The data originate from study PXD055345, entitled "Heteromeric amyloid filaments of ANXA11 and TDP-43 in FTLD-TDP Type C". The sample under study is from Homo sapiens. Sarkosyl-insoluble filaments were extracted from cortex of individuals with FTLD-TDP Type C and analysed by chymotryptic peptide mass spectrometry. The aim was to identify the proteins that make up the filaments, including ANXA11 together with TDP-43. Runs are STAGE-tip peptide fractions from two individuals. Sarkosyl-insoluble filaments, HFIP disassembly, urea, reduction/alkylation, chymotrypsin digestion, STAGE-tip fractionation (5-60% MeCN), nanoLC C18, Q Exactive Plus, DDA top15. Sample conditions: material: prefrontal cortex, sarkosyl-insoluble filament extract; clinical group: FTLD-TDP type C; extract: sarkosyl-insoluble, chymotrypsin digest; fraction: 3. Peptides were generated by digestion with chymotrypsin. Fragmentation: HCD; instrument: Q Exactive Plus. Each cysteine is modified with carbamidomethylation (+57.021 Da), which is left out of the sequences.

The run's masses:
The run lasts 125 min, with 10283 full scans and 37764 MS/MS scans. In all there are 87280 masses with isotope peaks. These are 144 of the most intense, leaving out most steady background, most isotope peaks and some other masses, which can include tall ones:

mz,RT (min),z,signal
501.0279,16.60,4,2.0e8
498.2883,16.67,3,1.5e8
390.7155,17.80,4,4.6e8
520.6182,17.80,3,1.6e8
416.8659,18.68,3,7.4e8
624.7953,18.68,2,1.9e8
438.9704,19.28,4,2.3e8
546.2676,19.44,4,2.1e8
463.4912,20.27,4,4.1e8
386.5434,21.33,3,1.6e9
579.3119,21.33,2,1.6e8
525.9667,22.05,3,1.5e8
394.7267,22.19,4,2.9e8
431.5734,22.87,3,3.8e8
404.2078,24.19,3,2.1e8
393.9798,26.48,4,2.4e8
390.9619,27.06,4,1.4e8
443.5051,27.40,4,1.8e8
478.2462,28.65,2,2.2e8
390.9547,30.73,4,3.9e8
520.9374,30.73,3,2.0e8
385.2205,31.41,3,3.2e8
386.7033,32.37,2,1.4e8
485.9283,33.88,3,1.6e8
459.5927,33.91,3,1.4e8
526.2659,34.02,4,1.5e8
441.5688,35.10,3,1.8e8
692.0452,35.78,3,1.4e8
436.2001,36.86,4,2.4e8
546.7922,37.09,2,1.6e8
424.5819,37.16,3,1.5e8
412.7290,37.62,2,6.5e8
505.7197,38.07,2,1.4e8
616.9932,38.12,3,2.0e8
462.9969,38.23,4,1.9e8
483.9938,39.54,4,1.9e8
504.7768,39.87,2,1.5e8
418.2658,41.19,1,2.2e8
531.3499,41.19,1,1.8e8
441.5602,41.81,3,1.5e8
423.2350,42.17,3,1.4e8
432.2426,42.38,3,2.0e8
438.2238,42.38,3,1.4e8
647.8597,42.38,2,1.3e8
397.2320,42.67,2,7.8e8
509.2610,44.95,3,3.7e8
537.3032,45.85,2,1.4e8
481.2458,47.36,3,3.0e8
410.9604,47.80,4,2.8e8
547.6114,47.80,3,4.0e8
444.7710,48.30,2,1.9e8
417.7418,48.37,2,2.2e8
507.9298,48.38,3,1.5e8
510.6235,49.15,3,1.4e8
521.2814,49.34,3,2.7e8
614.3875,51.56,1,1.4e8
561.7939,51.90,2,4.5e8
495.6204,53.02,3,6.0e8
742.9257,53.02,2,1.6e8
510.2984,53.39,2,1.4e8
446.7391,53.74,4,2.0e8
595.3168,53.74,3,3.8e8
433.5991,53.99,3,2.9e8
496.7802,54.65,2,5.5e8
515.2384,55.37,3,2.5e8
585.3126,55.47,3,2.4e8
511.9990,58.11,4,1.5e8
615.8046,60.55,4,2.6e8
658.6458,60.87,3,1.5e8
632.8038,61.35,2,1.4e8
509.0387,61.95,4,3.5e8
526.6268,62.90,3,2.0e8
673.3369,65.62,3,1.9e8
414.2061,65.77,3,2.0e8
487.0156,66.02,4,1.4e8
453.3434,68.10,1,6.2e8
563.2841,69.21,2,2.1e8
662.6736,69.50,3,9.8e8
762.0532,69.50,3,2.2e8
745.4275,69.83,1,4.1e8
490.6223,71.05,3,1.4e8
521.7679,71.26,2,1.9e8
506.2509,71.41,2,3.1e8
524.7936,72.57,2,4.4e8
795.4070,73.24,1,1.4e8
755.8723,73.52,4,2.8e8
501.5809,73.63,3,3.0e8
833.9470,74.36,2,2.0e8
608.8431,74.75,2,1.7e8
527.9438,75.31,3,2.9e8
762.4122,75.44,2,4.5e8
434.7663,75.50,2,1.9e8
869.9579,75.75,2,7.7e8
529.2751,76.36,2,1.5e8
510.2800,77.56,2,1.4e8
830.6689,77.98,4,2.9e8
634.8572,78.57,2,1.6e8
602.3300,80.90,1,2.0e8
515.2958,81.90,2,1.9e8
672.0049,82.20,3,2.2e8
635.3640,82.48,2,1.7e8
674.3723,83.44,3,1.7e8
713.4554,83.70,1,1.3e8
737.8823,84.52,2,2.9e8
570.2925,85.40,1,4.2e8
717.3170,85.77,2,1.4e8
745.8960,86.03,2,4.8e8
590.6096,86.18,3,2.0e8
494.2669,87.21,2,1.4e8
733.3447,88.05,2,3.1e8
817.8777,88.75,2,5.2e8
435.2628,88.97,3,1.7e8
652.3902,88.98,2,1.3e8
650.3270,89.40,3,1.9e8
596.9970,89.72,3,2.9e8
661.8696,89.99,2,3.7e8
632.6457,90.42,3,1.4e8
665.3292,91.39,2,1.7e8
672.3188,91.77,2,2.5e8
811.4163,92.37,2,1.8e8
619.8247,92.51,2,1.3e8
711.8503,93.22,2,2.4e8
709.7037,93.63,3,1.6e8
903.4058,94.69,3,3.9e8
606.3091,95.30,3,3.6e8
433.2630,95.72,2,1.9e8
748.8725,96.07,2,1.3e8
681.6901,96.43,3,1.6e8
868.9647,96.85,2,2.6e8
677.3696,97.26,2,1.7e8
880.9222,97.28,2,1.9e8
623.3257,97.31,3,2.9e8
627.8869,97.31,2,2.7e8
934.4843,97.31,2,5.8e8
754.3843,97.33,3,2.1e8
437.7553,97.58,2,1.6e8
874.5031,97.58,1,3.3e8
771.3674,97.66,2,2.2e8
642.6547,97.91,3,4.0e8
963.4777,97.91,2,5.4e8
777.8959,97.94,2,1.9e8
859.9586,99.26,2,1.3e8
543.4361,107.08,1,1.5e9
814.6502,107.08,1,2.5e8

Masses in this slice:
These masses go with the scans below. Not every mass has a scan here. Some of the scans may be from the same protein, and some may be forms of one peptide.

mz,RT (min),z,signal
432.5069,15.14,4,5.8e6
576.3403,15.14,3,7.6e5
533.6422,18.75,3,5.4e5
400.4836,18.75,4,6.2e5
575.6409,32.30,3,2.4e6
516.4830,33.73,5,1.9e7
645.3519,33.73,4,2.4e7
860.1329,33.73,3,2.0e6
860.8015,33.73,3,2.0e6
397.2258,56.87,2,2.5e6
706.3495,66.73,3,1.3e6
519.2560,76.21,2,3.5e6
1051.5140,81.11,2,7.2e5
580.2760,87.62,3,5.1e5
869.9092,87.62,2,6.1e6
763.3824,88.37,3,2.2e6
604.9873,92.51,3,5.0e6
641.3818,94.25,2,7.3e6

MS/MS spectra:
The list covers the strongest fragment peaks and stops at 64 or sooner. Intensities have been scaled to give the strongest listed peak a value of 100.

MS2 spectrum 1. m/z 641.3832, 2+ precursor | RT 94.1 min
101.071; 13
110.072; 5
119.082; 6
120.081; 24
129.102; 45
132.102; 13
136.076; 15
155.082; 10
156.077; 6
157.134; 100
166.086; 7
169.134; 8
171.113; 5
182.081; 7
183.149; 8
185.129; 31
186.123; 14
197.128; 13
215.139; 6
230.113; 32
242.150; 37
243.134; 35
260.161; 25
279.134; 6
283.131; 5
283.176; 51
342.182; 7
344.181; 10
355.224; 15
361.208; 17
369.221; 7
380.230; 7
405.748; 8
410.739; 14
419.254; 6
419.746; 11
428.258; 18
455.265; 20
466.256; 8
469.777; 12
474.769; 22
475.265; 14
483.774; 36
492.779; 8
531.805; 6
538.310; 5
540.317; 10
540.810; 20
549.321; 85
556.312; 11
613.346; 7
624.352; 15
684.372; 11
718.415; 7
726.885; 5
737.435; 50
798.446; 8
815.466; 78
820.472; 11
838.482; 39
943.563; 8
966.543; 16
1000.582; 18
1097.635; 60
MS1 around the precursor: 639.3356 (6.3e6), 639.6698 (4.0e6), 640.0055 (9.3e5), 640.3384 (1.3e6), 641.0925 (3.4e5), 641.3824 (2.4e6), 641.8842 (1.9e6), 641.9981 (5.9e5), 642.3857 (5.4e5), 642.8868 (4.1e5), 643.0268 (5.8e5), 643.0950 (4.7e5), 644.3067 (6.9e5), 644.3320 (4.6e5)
Matched peaks: [(132.102, "y1 +L"), (260.161, "y2 +Q"), (361.208, "y3 +T"), (718.415, "y6 +PFL"), (815.466, "y7 +P"), (943.563, "y8 +K"), (1000.582, "y9 +G"), (1097.635, "y10 +P"), (549.321, "y10++"), (185.129, "b2 +AL"), (242.150, "y2-H2O"), (243.134, "y2-NH3"), (344.181, "y3-NH3"), (798.446, "y7-NH3"), (540.317, "y10-H2O++"), (540.810, "y10-NH3++"), (157.134, "a2"), (155.082, "internal PG"), (186.123, "internal GK"), (197.128, "internal LT-H2O"), (215.139, "internal LT"), (230.113, "internal TQ"), (283.176, "internal PGK"), (342.182, "internal PPF"), (380.230, "internal PGKP"), (455.265, "internal PPFL"), (556.312, "internal PPFLT"), (624.352, "internal PGKPPF"), (684.372, "internal PPFLTQ"), (101.071, "immonium Q"), (120.081, "immonium F")]
Top candidate: ALPGKPPFLTQL
Posterior probability: 99%

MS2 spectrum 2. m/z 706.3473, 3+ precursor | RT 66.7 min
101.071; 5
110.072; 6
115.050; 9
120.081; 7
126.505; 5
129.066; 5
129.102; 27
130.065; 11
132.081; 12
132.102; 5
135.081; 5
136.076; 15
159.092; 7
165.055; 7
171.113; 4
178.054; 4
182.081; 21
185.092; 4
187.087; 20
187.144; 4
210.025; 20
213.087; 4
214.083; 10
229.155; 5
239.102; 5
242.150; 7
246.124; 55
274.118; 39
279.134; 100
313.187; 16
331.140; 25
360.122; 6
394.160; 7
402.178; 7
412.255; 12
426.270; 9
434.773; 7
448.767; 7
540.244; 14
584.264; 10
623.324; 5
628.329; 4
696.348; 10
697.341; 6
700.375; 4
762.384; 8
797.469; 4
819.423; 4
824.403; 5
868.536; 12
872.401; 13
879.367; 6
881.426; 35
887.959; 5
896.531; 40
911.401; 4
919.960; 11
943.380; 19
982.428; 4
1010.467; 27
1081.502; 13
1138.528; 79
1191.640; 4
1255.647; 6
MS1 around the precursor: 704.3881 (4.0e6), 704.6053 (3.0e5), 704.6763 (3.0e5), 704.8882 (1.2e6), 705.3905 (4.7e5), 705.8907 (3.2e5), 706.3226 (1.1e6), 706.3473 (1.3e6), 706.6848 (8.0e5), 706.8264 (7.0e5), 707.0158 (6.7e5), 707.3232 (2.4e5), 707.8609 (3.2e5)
Matched peaks: [(182.081, "y1 +Y"), (279.134, "y2 +P"), (394.160, "y3 +D"), (797.469, "b7"), (896.531, "b8 +V"), (448.767, "b8++"), (1255.647, "b11 +PM(+15.99)D"), (628.329, "b11++"), (762.384, "b14++ +PNG"), (919.960, "b17++ +LSD"), (120.081, "b2-NH3++"), (868.536, "a8"), (360.122, "internal PM(+15.99)D"), (584.264, "internal PNGLSD"), (136.076, "immonium Y")]
Top candidate: VRDAKNLVPM(+15.99)DPNGLSDPY
Posterior probability: 90%
Likely also present: SWGAEGQRPGFGY (2+), giving y2 239.102, b2 274.118, b3 331.140, b4 402.178, y5 540.244, y6 696.348, y7 824.403, b8 872.401, y8 881.426, y9 1010.467, y10 1081.502, y11 1138.528

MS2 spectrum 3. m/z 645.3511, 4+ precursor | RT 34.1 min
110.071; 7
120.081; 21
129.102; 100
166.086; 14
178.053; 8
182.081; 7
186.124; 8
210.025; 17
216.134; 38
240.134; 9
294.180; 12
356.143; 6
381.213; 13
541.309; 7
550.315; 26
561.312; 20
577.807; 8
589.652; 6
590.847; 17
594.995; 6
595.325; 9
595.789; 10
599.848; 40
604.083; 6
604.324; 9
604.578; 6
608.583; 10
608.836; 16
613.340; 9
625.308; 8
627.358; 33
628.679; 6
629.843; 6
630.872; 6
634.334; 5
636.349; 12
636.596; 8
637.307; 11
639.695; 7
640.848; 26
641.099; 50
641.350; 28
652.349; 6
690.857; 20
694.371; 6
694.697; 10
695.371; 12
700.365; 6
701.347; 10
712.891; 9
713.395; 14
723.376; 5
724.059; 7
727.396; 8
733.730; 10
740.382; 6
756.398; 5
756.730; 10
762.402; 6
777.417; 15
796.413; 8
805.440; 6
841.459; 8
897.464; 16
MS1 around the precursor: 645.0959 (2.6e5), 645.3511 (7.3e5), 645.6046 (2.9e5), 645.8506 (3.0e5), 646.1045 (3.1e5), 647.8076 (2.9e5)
Matched peaks: [(166.086, "y1 +F"), (294.180, "y2 +K"), (381.213, "y3 +S"), (695.371, "y6 +NTV"), (796.413, "y7 +T"), (897.464, "y8 +T"), (577.807, "y10++ +EK"), (690.857, "y12++ +PE"), (740.382, "y13++ +V"), (550.315, "b10++"), (599.848, "b11++ +V"), (712.891, "b13++ +PE"), (777.417, "b14++ +E"), (841.459, "b15++ +K"), (561.312, "b15+++"), (594.995, "b16+++ +T"), (628.679, "b17+++ +T"), (700.365, "b19+++ +NT"), (762.402, "b21+++ +VS"), (541.309, "b10-H2O++"), (590.847, "b11-H2O++"), (640.848, "parent-H2O++++"), (641.099, "parent-NH3++++"), (216.134, "internal SK"), (356.143, "internal PEE"), (120.081, "immonium F"), (595.325, "b16+++ 13C"), (641.350, "parent-NH3++++ 13C"), (713.395, "b13++ 13C")]
Top candidate: ERAKISQGTKVPEEKTTNTVSKF
Posterior probability: 99%

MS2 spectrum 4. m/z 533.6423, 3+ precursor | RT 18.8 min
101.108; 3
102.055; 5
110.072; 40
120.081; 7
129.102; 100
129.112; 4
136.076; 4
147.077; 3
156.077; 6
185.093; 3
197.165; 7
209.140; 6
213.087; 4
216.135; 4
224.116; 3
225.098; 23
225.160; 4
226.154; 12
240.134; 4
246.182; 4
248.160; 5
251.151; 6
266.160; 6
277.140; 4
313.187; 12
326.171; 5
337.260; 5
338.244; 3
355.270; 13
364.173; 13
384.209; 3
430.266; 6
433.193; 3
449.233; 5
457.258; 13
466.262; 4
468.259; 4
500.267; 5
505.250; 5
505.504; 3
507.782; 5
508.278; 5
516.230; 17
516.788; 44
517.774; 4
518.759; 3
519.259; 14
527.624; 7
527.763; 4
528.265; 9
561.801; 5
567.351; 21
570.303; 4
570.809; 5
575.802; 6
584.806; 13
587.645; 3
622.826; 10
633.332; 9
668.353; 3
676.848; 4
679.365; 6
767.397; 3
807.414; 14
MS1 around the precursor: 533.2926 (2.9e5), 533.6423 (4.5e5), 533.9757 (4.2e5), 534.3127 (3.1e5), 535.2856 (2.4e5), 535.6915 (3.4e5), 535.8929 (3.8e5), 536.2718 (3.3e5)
Matched peaks: [(248.160, "y2 +KT"), (807.414, "y7"), (468.259, "y8++ +K"), (516.788, "y9++ +P"), (622.826, "y11++ +PD"), (679.365, "y12++ +I"), (355.270, "b3 +KLI"), (567.351, "b5 +PD"), (102.055, "y1-H2O"), (507.782, "y9-H2O++"), (508.278, "y9-NH3++"), (225.160, "b2-NH3"), (337.260, "b3-H2O"), (338.244, "b3-NH3"), (101.108, "a1"), (313.187, "internal PKS"), (326.171, "internal IPD")]
Top candidate: KLIPDPKSESKQKT
Posterior probability: 90%

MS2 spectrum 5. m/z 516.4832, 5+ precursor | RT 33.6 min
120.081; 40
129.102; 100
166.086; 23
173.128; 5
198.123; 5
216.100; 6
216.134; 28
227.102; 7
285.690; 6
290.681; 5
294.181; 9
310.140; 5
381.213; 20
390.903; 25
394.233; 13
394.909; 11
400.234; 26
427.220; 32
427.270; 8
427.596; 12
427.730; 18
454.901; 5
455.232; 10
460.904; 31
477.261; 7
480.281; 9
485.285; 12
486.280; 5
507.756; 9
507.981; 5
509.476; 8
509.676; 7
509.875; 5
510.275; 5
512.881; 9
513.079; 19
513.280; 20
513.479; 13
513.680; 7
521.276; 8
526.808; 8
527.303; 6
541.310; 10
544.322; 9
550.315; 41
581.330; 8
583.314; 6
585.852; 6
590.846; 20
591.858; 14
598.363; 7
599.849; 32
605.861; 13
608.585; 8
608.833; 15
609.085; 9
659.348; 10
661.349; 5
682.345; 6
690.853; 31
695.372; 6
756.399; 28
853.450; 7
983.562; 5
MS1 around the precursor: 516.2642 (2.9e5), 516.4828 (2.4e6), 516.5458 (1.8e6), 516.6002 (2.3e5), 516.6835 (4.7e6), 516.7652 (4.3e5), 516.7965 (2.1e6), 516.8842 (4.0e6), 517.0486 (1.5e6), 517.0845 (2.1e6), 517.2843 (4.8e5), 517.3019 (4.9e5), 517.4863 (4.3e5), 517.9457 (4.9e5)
The same neutral mass as scan 3, in a different charge state and at about the same time. Recurring here: that scan's b10++, b11++, y1, y2, y3, y6 and y12++.
Matched peaks: [(166.086, "y1 +F"), (294.181, "y2 +K"), (381.213, "y3 +S"), (480.281, "y4 +V"), (581.330, "y5 +T"), (695.372, "y6 +N"), (513.280, "y9++ +KTT"), (690.853, "y12++ +PEE"), (460.904, "y12+++"), (485.285, "b4"), (598.363, "b5 +I"), (550.315, "b10++"), (599.849, "b11++ +V"), (400.234, "b11+++"), (682.345, "y12-NH3++"), (290.681, "b5-H2O++"), (853.450, "b8-NH3"), (477.261, "b9-H2O++"), (541.310, "b10-H2O++"), (590.846, "b11-H2O++"), (512.881, "parent-H2O^5"), (513.079, "parent-NH3^5"), (198.123, "internal SK-H2O"), (216.100, "internal SQ"), (216.134, "internal SK"), (227.102, "internal PE"), (120.081, "immonium F")]
Top candidate: ERAKISQGTKVPEEKTTNTVSKF
Posterior probability: 99%

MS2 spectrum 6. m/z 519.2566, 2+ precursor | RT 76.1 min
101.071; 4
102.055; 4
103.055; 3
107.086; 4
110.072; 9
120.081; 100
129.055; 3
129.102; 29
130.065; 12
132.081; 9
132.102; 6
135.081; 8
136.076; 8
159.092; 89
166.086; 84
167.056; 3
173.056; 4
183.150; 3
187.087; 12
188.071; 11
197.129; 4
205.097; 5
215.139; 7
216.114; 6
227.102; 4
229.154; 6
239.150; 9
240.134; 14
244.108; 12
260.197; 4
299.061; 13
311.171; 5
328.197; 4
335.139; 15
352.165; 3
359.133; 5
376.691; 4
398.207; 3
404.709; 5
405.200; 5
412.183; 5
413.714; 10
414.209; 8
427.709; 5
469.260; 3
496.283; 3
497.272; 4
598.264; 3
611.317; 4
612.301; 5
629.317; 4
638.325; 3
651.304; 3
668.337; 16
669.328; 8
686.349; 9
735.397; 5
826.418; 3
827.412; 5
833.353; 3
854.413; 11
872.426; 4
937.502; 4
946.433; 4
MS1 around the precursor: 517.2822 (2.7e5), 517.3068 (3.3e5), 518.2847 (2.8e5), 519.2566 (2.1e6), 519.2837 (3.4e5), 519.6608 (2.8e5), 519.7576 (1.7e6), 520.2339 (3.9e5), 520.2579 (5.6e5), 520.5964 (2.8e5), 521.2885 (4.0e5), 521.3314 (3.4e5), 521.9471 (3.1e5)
Matched peaks: [(166.086, "y1 +F"), (352.165, "y2 +W"), (328.197, "b3 +QKA"), (629.317, "b6 +SVD"), (686.349, "b7 +G"), (872.426, "b8 +W"), (239.150, "b2-H2O"), (240.134, "b2-NH3"), (311.171, "b3-NH3"), (398.207, "b4-NH3"), (496.283, "b5-H2O"), (497.272, "b5-NH3"), (611.317, "b6-H2O"), (612.301, "b6-NH3"), (668.337, "b7-H2O"), (669.328, "b7-NH3"), (854.413, "b8-H2O"), (427.709, "b8-H2O++"), (101.071, "a1"), (173.056, "internal DG"), (216.114, "internal GW-CO"), (244.108, "internal GW"), (359.133, "internal DGW"), (120.081, "immonium F"), (159.092, "immonium W")]
Top candidate: QKASVDGWF
Posterior probability: 90%

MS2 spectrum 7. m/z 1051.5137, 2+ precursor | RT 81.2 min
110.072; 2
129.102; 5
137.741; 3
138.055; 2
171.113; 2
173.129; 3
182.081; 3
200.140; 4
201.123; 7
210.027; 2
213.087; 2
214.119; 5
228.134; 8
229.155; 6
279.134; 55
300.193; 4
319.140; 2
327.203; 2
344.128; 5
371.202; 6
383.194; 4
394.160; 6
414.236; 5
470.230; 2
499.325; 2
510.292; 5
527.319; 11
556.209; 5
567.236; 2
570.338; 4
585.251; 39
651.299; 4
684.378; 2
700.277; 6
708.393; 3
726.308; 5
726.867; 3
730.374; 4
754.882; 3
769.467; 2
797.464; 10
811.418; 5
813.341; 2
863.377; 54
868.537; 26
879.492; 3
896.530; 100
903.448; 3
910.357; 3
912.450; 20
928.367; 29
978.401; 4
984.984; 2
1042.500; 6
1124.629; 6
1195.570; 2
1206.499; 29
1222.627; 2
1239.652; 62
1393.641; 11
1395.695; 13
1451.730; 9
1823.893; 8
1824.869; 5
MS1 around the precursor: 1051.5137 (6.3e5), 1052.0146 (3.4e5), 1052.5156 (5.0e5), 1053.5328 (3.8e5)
Relative to scan 2, this peptide measures about 15.01 Da lighter. Recurring here: scan 2's b7, b8, y1, y2 and y3. Shifted by that mass, divided by the ion's charge: that scan's b14++ to 754.882, b17++ to 912.450.
Matched peaks: [(182.081, "y1 +Y"), (279.134, "y2 +P"), (394.160, "y3 +D"), (651.299, "y6 +GLS"), (863.377, "y8 +PN(+0.98)"), (978.401, "y9 +D"), (1206.499, "y11 +PM"), (371.202, "b3 +VRD"), (570.338, "b5 +AK"), (684.378, "b6 +N"), (797.464, "b7 +L"), (896.530, "b8 +V"), (1124.629, "b10 +PM"), (1239.652, "b11 +D"), (1451.730, "b13 +PN(+0.98)"), (754.882, "b14++ +G"), (811.418, "b15++ +L"), (1823.893, "b17 +SD"), (912.450, "b17++"), (1222.627, "b11-NH3"), (903.448, "b17-H2O++"), (769.467, "a7"), (868.537, "a8"), (1042.500, "parent-H2O++"), (171.113, "internal GL"), (173.129, "internal LS-CO"), (200.140, "internal AK"), (201.123, "internal LS"), (213.087, "internal DP"), (228.134, "internal NL"), (327.203, "internal NLV"), (344.128, "internal PMD"), (383.194, "internal PN(+0.98)GL"), (556.209, "internal PMDPN(+0.98)"), (585.251, "internal PN(+0.98)GLSD")]
Top candidate: VRDAKNLVPMDPN(+0.98)GLSDPY
Posterior probability: 98%

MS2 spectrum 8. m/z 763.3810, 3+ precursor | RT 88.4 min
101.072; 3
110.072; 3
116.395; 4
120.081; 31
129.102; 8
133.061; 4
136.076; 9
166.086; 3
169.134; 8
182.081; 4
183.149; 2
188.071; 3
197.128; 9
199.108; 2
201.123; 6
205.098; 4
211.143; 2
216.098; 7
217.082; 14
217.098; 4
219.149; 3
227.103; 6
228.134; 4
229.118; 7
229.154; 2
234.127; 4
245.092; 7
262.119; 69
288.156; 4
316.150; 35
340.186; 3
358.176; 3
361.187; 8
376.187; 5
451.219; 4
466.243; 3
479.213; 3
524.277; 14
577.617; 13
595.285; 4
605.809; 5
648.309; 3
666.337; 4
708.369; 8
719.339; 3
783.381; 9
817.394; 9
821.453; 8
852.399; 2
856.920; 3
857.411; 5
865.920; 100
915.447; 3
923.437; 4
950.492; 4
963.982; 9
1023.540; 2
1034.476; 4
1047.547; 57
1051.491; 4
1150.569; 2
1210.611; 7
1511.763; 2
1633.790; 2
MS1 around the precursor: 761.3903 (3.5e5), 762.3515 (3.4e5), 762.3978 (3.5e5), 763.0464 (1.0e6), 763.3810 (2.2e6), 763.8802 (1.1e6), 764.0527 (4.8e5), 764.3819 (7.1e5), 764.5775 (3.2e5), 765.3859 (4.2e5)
Matched peaks: [(166.086, "y1 +F"), (1633.790, "y14"), (817.394, "y14++"), (865.920, "y15++ +P"), (915.447, "y16++ +V"), (963.982, "y17++ +P"), (262.119, "b2 +FN"), (361.187, "b3 +V"), (856.920, "y15-H2O++"), (857.411, "y15-NH3++"), (245.092, "b2-NH3"), (169.134, "internal VP-CO"), (197.128, "internal VP"), (199.108, "internal PE-CO"), (217.082, "internal SE"), (227.103, "internal PE"), (101.072, "immonium Q"), (120.081, "immonium F")]
Top candidate: FNVPVPPEGSEANEELRQKF selected as M+1
Posterior probability: 90%

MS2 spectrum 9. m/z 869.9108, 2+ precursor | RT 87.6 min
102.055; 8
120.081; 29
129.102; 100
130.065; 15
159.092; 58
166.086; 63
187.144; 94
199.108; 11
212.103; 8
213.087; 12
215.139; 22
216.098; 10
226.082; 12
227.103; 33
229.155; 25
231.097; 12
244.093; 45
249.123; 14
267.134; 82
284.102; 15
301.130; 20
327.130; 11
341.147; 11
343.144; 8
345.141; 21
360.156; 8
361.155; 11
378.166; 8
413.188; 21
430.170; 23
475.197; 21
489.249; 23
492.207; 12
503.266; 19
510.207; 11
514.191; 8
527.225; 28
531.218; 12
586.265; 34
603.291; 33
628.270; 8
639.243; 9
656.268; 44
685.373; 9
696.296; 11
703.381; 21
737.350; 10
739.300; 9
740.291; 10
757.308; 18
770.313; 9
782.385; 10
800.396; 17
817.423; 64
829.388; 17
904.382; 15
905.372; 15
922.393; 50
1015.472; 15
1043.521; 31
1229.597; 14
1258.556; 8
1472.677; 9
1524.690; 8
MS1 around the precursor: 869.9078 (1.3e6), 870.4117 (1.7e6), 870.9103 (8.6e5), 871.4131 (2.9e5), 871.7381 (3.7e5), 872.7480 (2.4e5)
Matched peaks: [(166.086, "y1 +F"), (267.134, "y2 +T"), (696.296, "y5 +WNE"), (922.393, "y7 +PE"), (1524.690, "y12"), (215.139, "b2 +TI"), (503.266, "b4 +KC"), (703.381, "b6 +SL"), (817.423, "b7 +N"), (1043.521, "b9 +PE"), (1229.597, "b10 +W"), (1472.677, "b12 +NE"), (249.123, "y2-H2O"), (378.166, "y3-H2O"), (492.207, "y4-H2O"), (904.382, "y7-H2O"), (905.372, "y7-NH3"), (685.373, "b6-H2O"), (800.396, "b7-NH3"), (187.144, "a2"), (199.108, "internal PE-CO"), (212.103, "internal NP"), (213.087, "internal ET-H2O"), (216.098, "internal NE-CO"), (226.082, "internal NE-H2O"), (227.103, "internal PE"), (231.097, "internal ET"), (244.093, "internal NE"), (301.130, "internal WN"), (327.130, "internal NET-H2O"), (341.147, "internal NPE"), (343.144, "internal CSL-H2O"), (345.141, "internal NET"), (361.155, "internal CSL"), (430.170, "internal EWN"), (475.197, "internal CSLN"), (489.249, "internal IKCS"), (527.225, "internal NPEW"), (531.218, "internal WNET"), (656.268, "internal PEWNE"), (102.055, "immonium E"), (120.081, "immonium F"), (159.092, "immonium W")]
Top candidate: TIKCSLNPEWNETF
Posterior probability: 99%

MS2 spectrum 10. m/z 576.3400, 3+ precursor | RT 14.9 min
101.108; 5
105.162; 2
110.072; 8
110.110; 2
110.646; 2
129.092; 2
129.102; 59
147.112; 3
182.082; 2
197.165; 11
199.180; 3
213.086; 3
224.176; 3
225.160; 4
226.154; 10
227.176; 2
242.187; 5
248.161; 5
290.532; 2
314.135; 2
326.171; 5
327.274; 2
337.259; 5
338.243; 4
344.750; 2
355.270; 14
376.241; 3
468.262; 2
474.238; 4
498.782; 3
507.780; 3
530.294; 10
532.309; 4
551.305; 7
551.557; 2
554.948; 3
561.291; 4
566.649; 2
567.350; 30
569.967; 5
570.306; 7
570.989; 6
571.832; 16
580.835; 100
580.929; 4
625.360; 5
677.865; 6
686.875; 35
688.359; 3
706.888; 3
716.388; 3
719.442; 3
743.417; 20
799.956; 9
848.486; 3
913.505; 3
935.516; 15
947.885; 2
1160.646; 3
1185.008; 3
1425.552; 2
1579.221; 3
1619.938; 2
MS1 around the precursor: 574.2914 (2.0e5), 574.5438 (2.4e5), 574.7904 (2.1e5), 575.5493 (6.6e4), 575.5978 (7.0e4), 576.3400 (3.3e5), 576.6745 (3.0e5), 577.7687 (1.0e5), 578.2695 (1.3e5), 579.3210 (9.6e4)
Relative to scan 4, this peptide measures about 128.09 Da heavier. The peaks in common include scan 4's b3 and b5. Moved by the same mass, divided by the ion's charge: that scan's y7 to 935.516 (y8 here), y8++ to 532.309 (y9++ here), y9++ to 580.835 (y10++ here), y11++ to 686.875 (y12++ here), y12++ to 743.417 (y13++ here).
Matched peaks: [(147.112, "y1 +K"), (248.161, "y2 +T"), (719.442, "y6"), (848.486, "y7 +E"), (935.516, "y8 +S"), (468.262, "y8++"), (532.309, "y9++ +K"), (580.835, "y10++ +P"), (686.875, "y12++ +PD"), (743.417, "y13++ +I"), (799.956, "y14++ +L"), (242.187, "b2 +KL"), (355.270, "b3 +I"), (567.350, "b5 +PD"), (129.102, "y1-H2O"), (571.832, "y10-H2O++"), (677.865, "y12-H2O++"), (224.176, "b2-H2O"), (225.160, "b2-NH3"), (337.259, "b3-H2O"), (338.243, "b3-NH3"), (101.108, "a1"), (327.274, "a3"), (199.180, "internal LI-CO"), (213.086, "internal PD"), (226.154, "internal PK"), (227.176, "internal LI"), (326.171, "internal IPD")]
Top candidate: KLIPDPKSESKQKTK
Posterior probability: 99%

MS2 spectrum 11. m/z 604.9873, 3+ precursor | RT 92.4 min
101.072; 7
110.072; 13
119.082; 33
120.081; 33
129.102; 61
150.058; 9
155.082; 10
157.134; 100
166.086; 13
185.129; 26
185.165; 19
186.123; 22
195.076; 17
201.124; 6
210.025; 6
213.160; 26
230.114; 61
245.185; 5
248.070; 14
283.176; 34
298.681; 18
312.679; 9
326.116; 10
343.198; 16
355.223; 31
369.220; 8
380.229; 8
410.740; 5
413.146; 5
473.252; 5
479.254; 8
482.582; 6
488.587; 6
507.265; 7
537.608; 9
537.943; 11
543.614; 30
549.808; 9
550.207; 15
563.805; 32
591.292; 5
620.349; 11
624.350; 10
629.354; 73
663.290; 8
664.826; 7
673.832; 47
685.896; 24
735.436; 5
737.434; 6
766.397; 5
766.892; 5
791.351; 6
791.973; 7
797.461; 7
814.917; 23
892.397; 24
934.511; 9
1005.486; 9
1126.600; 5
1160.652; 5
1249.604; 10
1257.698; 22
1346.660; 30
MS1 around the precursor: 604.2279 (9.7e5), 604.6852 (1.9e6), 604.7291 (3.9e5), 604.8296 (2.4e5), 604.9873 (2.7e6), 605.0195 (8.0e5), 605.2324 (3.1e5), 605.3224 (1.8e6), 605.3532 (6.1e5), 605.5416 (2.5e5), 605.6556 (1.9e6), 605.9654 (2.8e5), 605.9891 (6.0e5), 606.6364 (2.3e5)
Relative to scan 1, this peptide measures about 531.19 Da heavier. The peaks in common include scan 1's b2. Shifted by that mass: scan 1's y1 to 663.290 (y5 here), y2 to 791.351 (y6 here), y3 to 892.397 (y7 here), y6 to 1249.604 (y10 here), y7 to 1346.660 (y11 here).
Matched peaks: [(166.086, "y1 +F"), (326.116, "y2 +C"), (413.146, "y3 +S"), (550.207, "y4 +H"), (663.290, "y5 +L"), (791.351, "y6 +Q"), (892.397, "y7 +T"), (1005.486, "y8 +L"), (1249.604, "y10 +PF"), (1346.660, "y11 +P"), (673.832, "y11++"), (766.397, "y13++ +GK"), (814.917, "y14++ +P"), (543.614, "y14+++"), (185.129, "b2 +AL"), (664.826, "y11-H2O++"), (157.134, "a2"), (283.176, "internal PGK"), (343.198, "internal LTQ"), (380.229, "internal PGKP"), (624.350, "internal PGKPPF"), (101.072, "immonium Q"), (110.072, "immonium H"), (120.081, "immonium F"), (766.892, "y13++ 13C")]
Top candidate: ALPGKPPFLTQLHSCF
Posterior probability: 99%

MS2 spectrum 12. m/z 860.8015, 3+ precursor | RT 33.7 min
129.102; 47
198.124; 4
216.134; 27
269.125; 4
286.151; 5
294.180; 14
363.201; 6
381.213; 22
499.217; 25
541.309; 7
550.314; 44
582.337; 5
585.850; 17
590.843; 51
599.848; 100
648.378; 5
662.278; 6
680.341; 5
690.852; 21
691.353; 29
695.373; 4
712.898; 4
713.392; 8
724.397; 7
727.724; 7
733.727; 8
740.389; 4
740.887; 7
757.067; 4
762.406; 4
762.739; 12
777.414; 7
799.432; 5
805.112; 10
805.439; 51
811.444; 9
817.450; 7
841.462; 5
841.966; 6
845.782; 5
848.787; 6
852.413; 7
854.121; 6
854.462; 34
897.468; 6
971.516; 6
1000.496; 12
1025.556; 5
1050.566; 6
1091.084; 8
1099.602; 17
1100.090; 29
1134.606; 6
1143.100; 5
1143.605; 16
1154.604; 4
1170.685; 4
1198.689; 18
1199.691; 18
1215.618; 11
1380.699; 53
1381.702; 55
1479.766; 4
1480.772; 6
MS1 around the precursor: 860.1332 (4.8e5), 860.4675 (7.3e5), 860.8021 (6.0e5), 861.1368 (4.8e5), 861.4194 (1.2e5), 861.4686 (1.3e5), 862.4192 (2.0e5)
Matched peaks: [(294.180, "y2 +KF"), (381.213, "y3 +S"), (695.373, "y6 +NTV"), (897.468, "y8 +TT"), (1025.556, "y9 +K"), (1154.604, "y10 +E"), (1380.699, "y12 +PE"), (690.852, "y12++"), (1479.766, "y13 +V"), (740.389, "y13++"), (286.151, "b2 +ER"), (971.516, "b9"), (550.314, "b10++ +K"), (1198.689, "b11 +V"), (599.848, "b11++"), (648.378, "b12++ +P"), (712.898, "b13++ +E"), (777.414, "b14++ +E"), (841.462, "b15++ +K"), (1143.100, "b21++"), (363.201, "y3-H2O"), (269.125, "b2-NH3"), (541.309, "b10-H2O++"), (590.843, "b11-H2O++"), (1091.084, "b20-NH3++"), (1134.606, "b21-NH3++"), (854.121, "parent-H2O+++"), (854.462, "parent-NH3+++"), (198.124, "internal SK-H2O"), (216.134, "internal SK"), (691.353, "y12++ 13C"), (740.887, "y13++ 13C"), (841.966, "b15++ 13C"), (1143.605, "b21++ 13C"), (1199.691, "b11 13C"), (1381.702, "y12 13C"), (1480.772, "y13 13C")]
Top candidate: ERAKISQGTKVPEEKTTNTVSKF selected as M+2
Posterior probability: 98%

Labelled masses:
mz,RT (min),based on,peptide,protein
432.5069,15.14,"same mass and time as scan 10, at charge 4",KLIPDPKSESKQKTK,PRKCB
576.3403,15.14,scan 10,KLIPDPKSESKQKTK,PRKCB
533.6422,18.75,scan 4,KLIPDPKSESKQKT,PRKCB
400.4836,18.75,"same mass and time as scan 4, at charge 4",KLIPDPKSESKQKT,PRKCB
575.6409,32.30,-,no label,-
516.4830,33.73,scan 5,ERAKISQGTKVPEEKTTNTVSKF,PRKCB
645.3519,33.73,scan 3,ERAKISQGTKVPEEKTTNTVSKF,PRKCB
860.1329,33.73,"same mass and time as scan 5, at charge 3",ERAKISQGTKVPEEKTTNTVSKF,PRKCB
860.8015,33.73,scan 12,ERAKISQGTKVPEEKTTNTVSKF selected as M+2,PRKCB
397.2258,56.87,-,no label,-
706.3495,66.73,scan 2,VRDAKNLVPM(+15.99)DPNGLSDPY,PRKCB
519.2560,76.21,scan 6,QKASVDGWF,PRKCB
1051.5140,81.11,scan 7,VRDAKNLVPMDPN(+0.98)GLSDPY,PRKCB
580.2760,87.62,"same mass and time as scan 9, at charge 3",TIKCSLNPEWNETF,PRKCB
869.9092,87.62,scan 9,TIKCSLNPEWNETF,PRKCB
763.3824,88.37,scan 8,FNVPVPPEGSEANEELRQKF selected as M+1,PRKCB
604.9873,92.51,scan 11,ALPGKPPFLTQLHSCF,PRKCB
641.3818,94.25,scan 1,ALPGKPPFLTQL,PRKCB

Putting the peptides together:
- Scans 1, 2, 3, 4, 5, 6, 7, 8, 9, 10, 11 and 12: 9 peptides of Protein kinase C beta type (PRKCB, P05771). These scans cover residues 177-195, 199-227, 267-275, 286-328 and 395-410 of its 671 residues.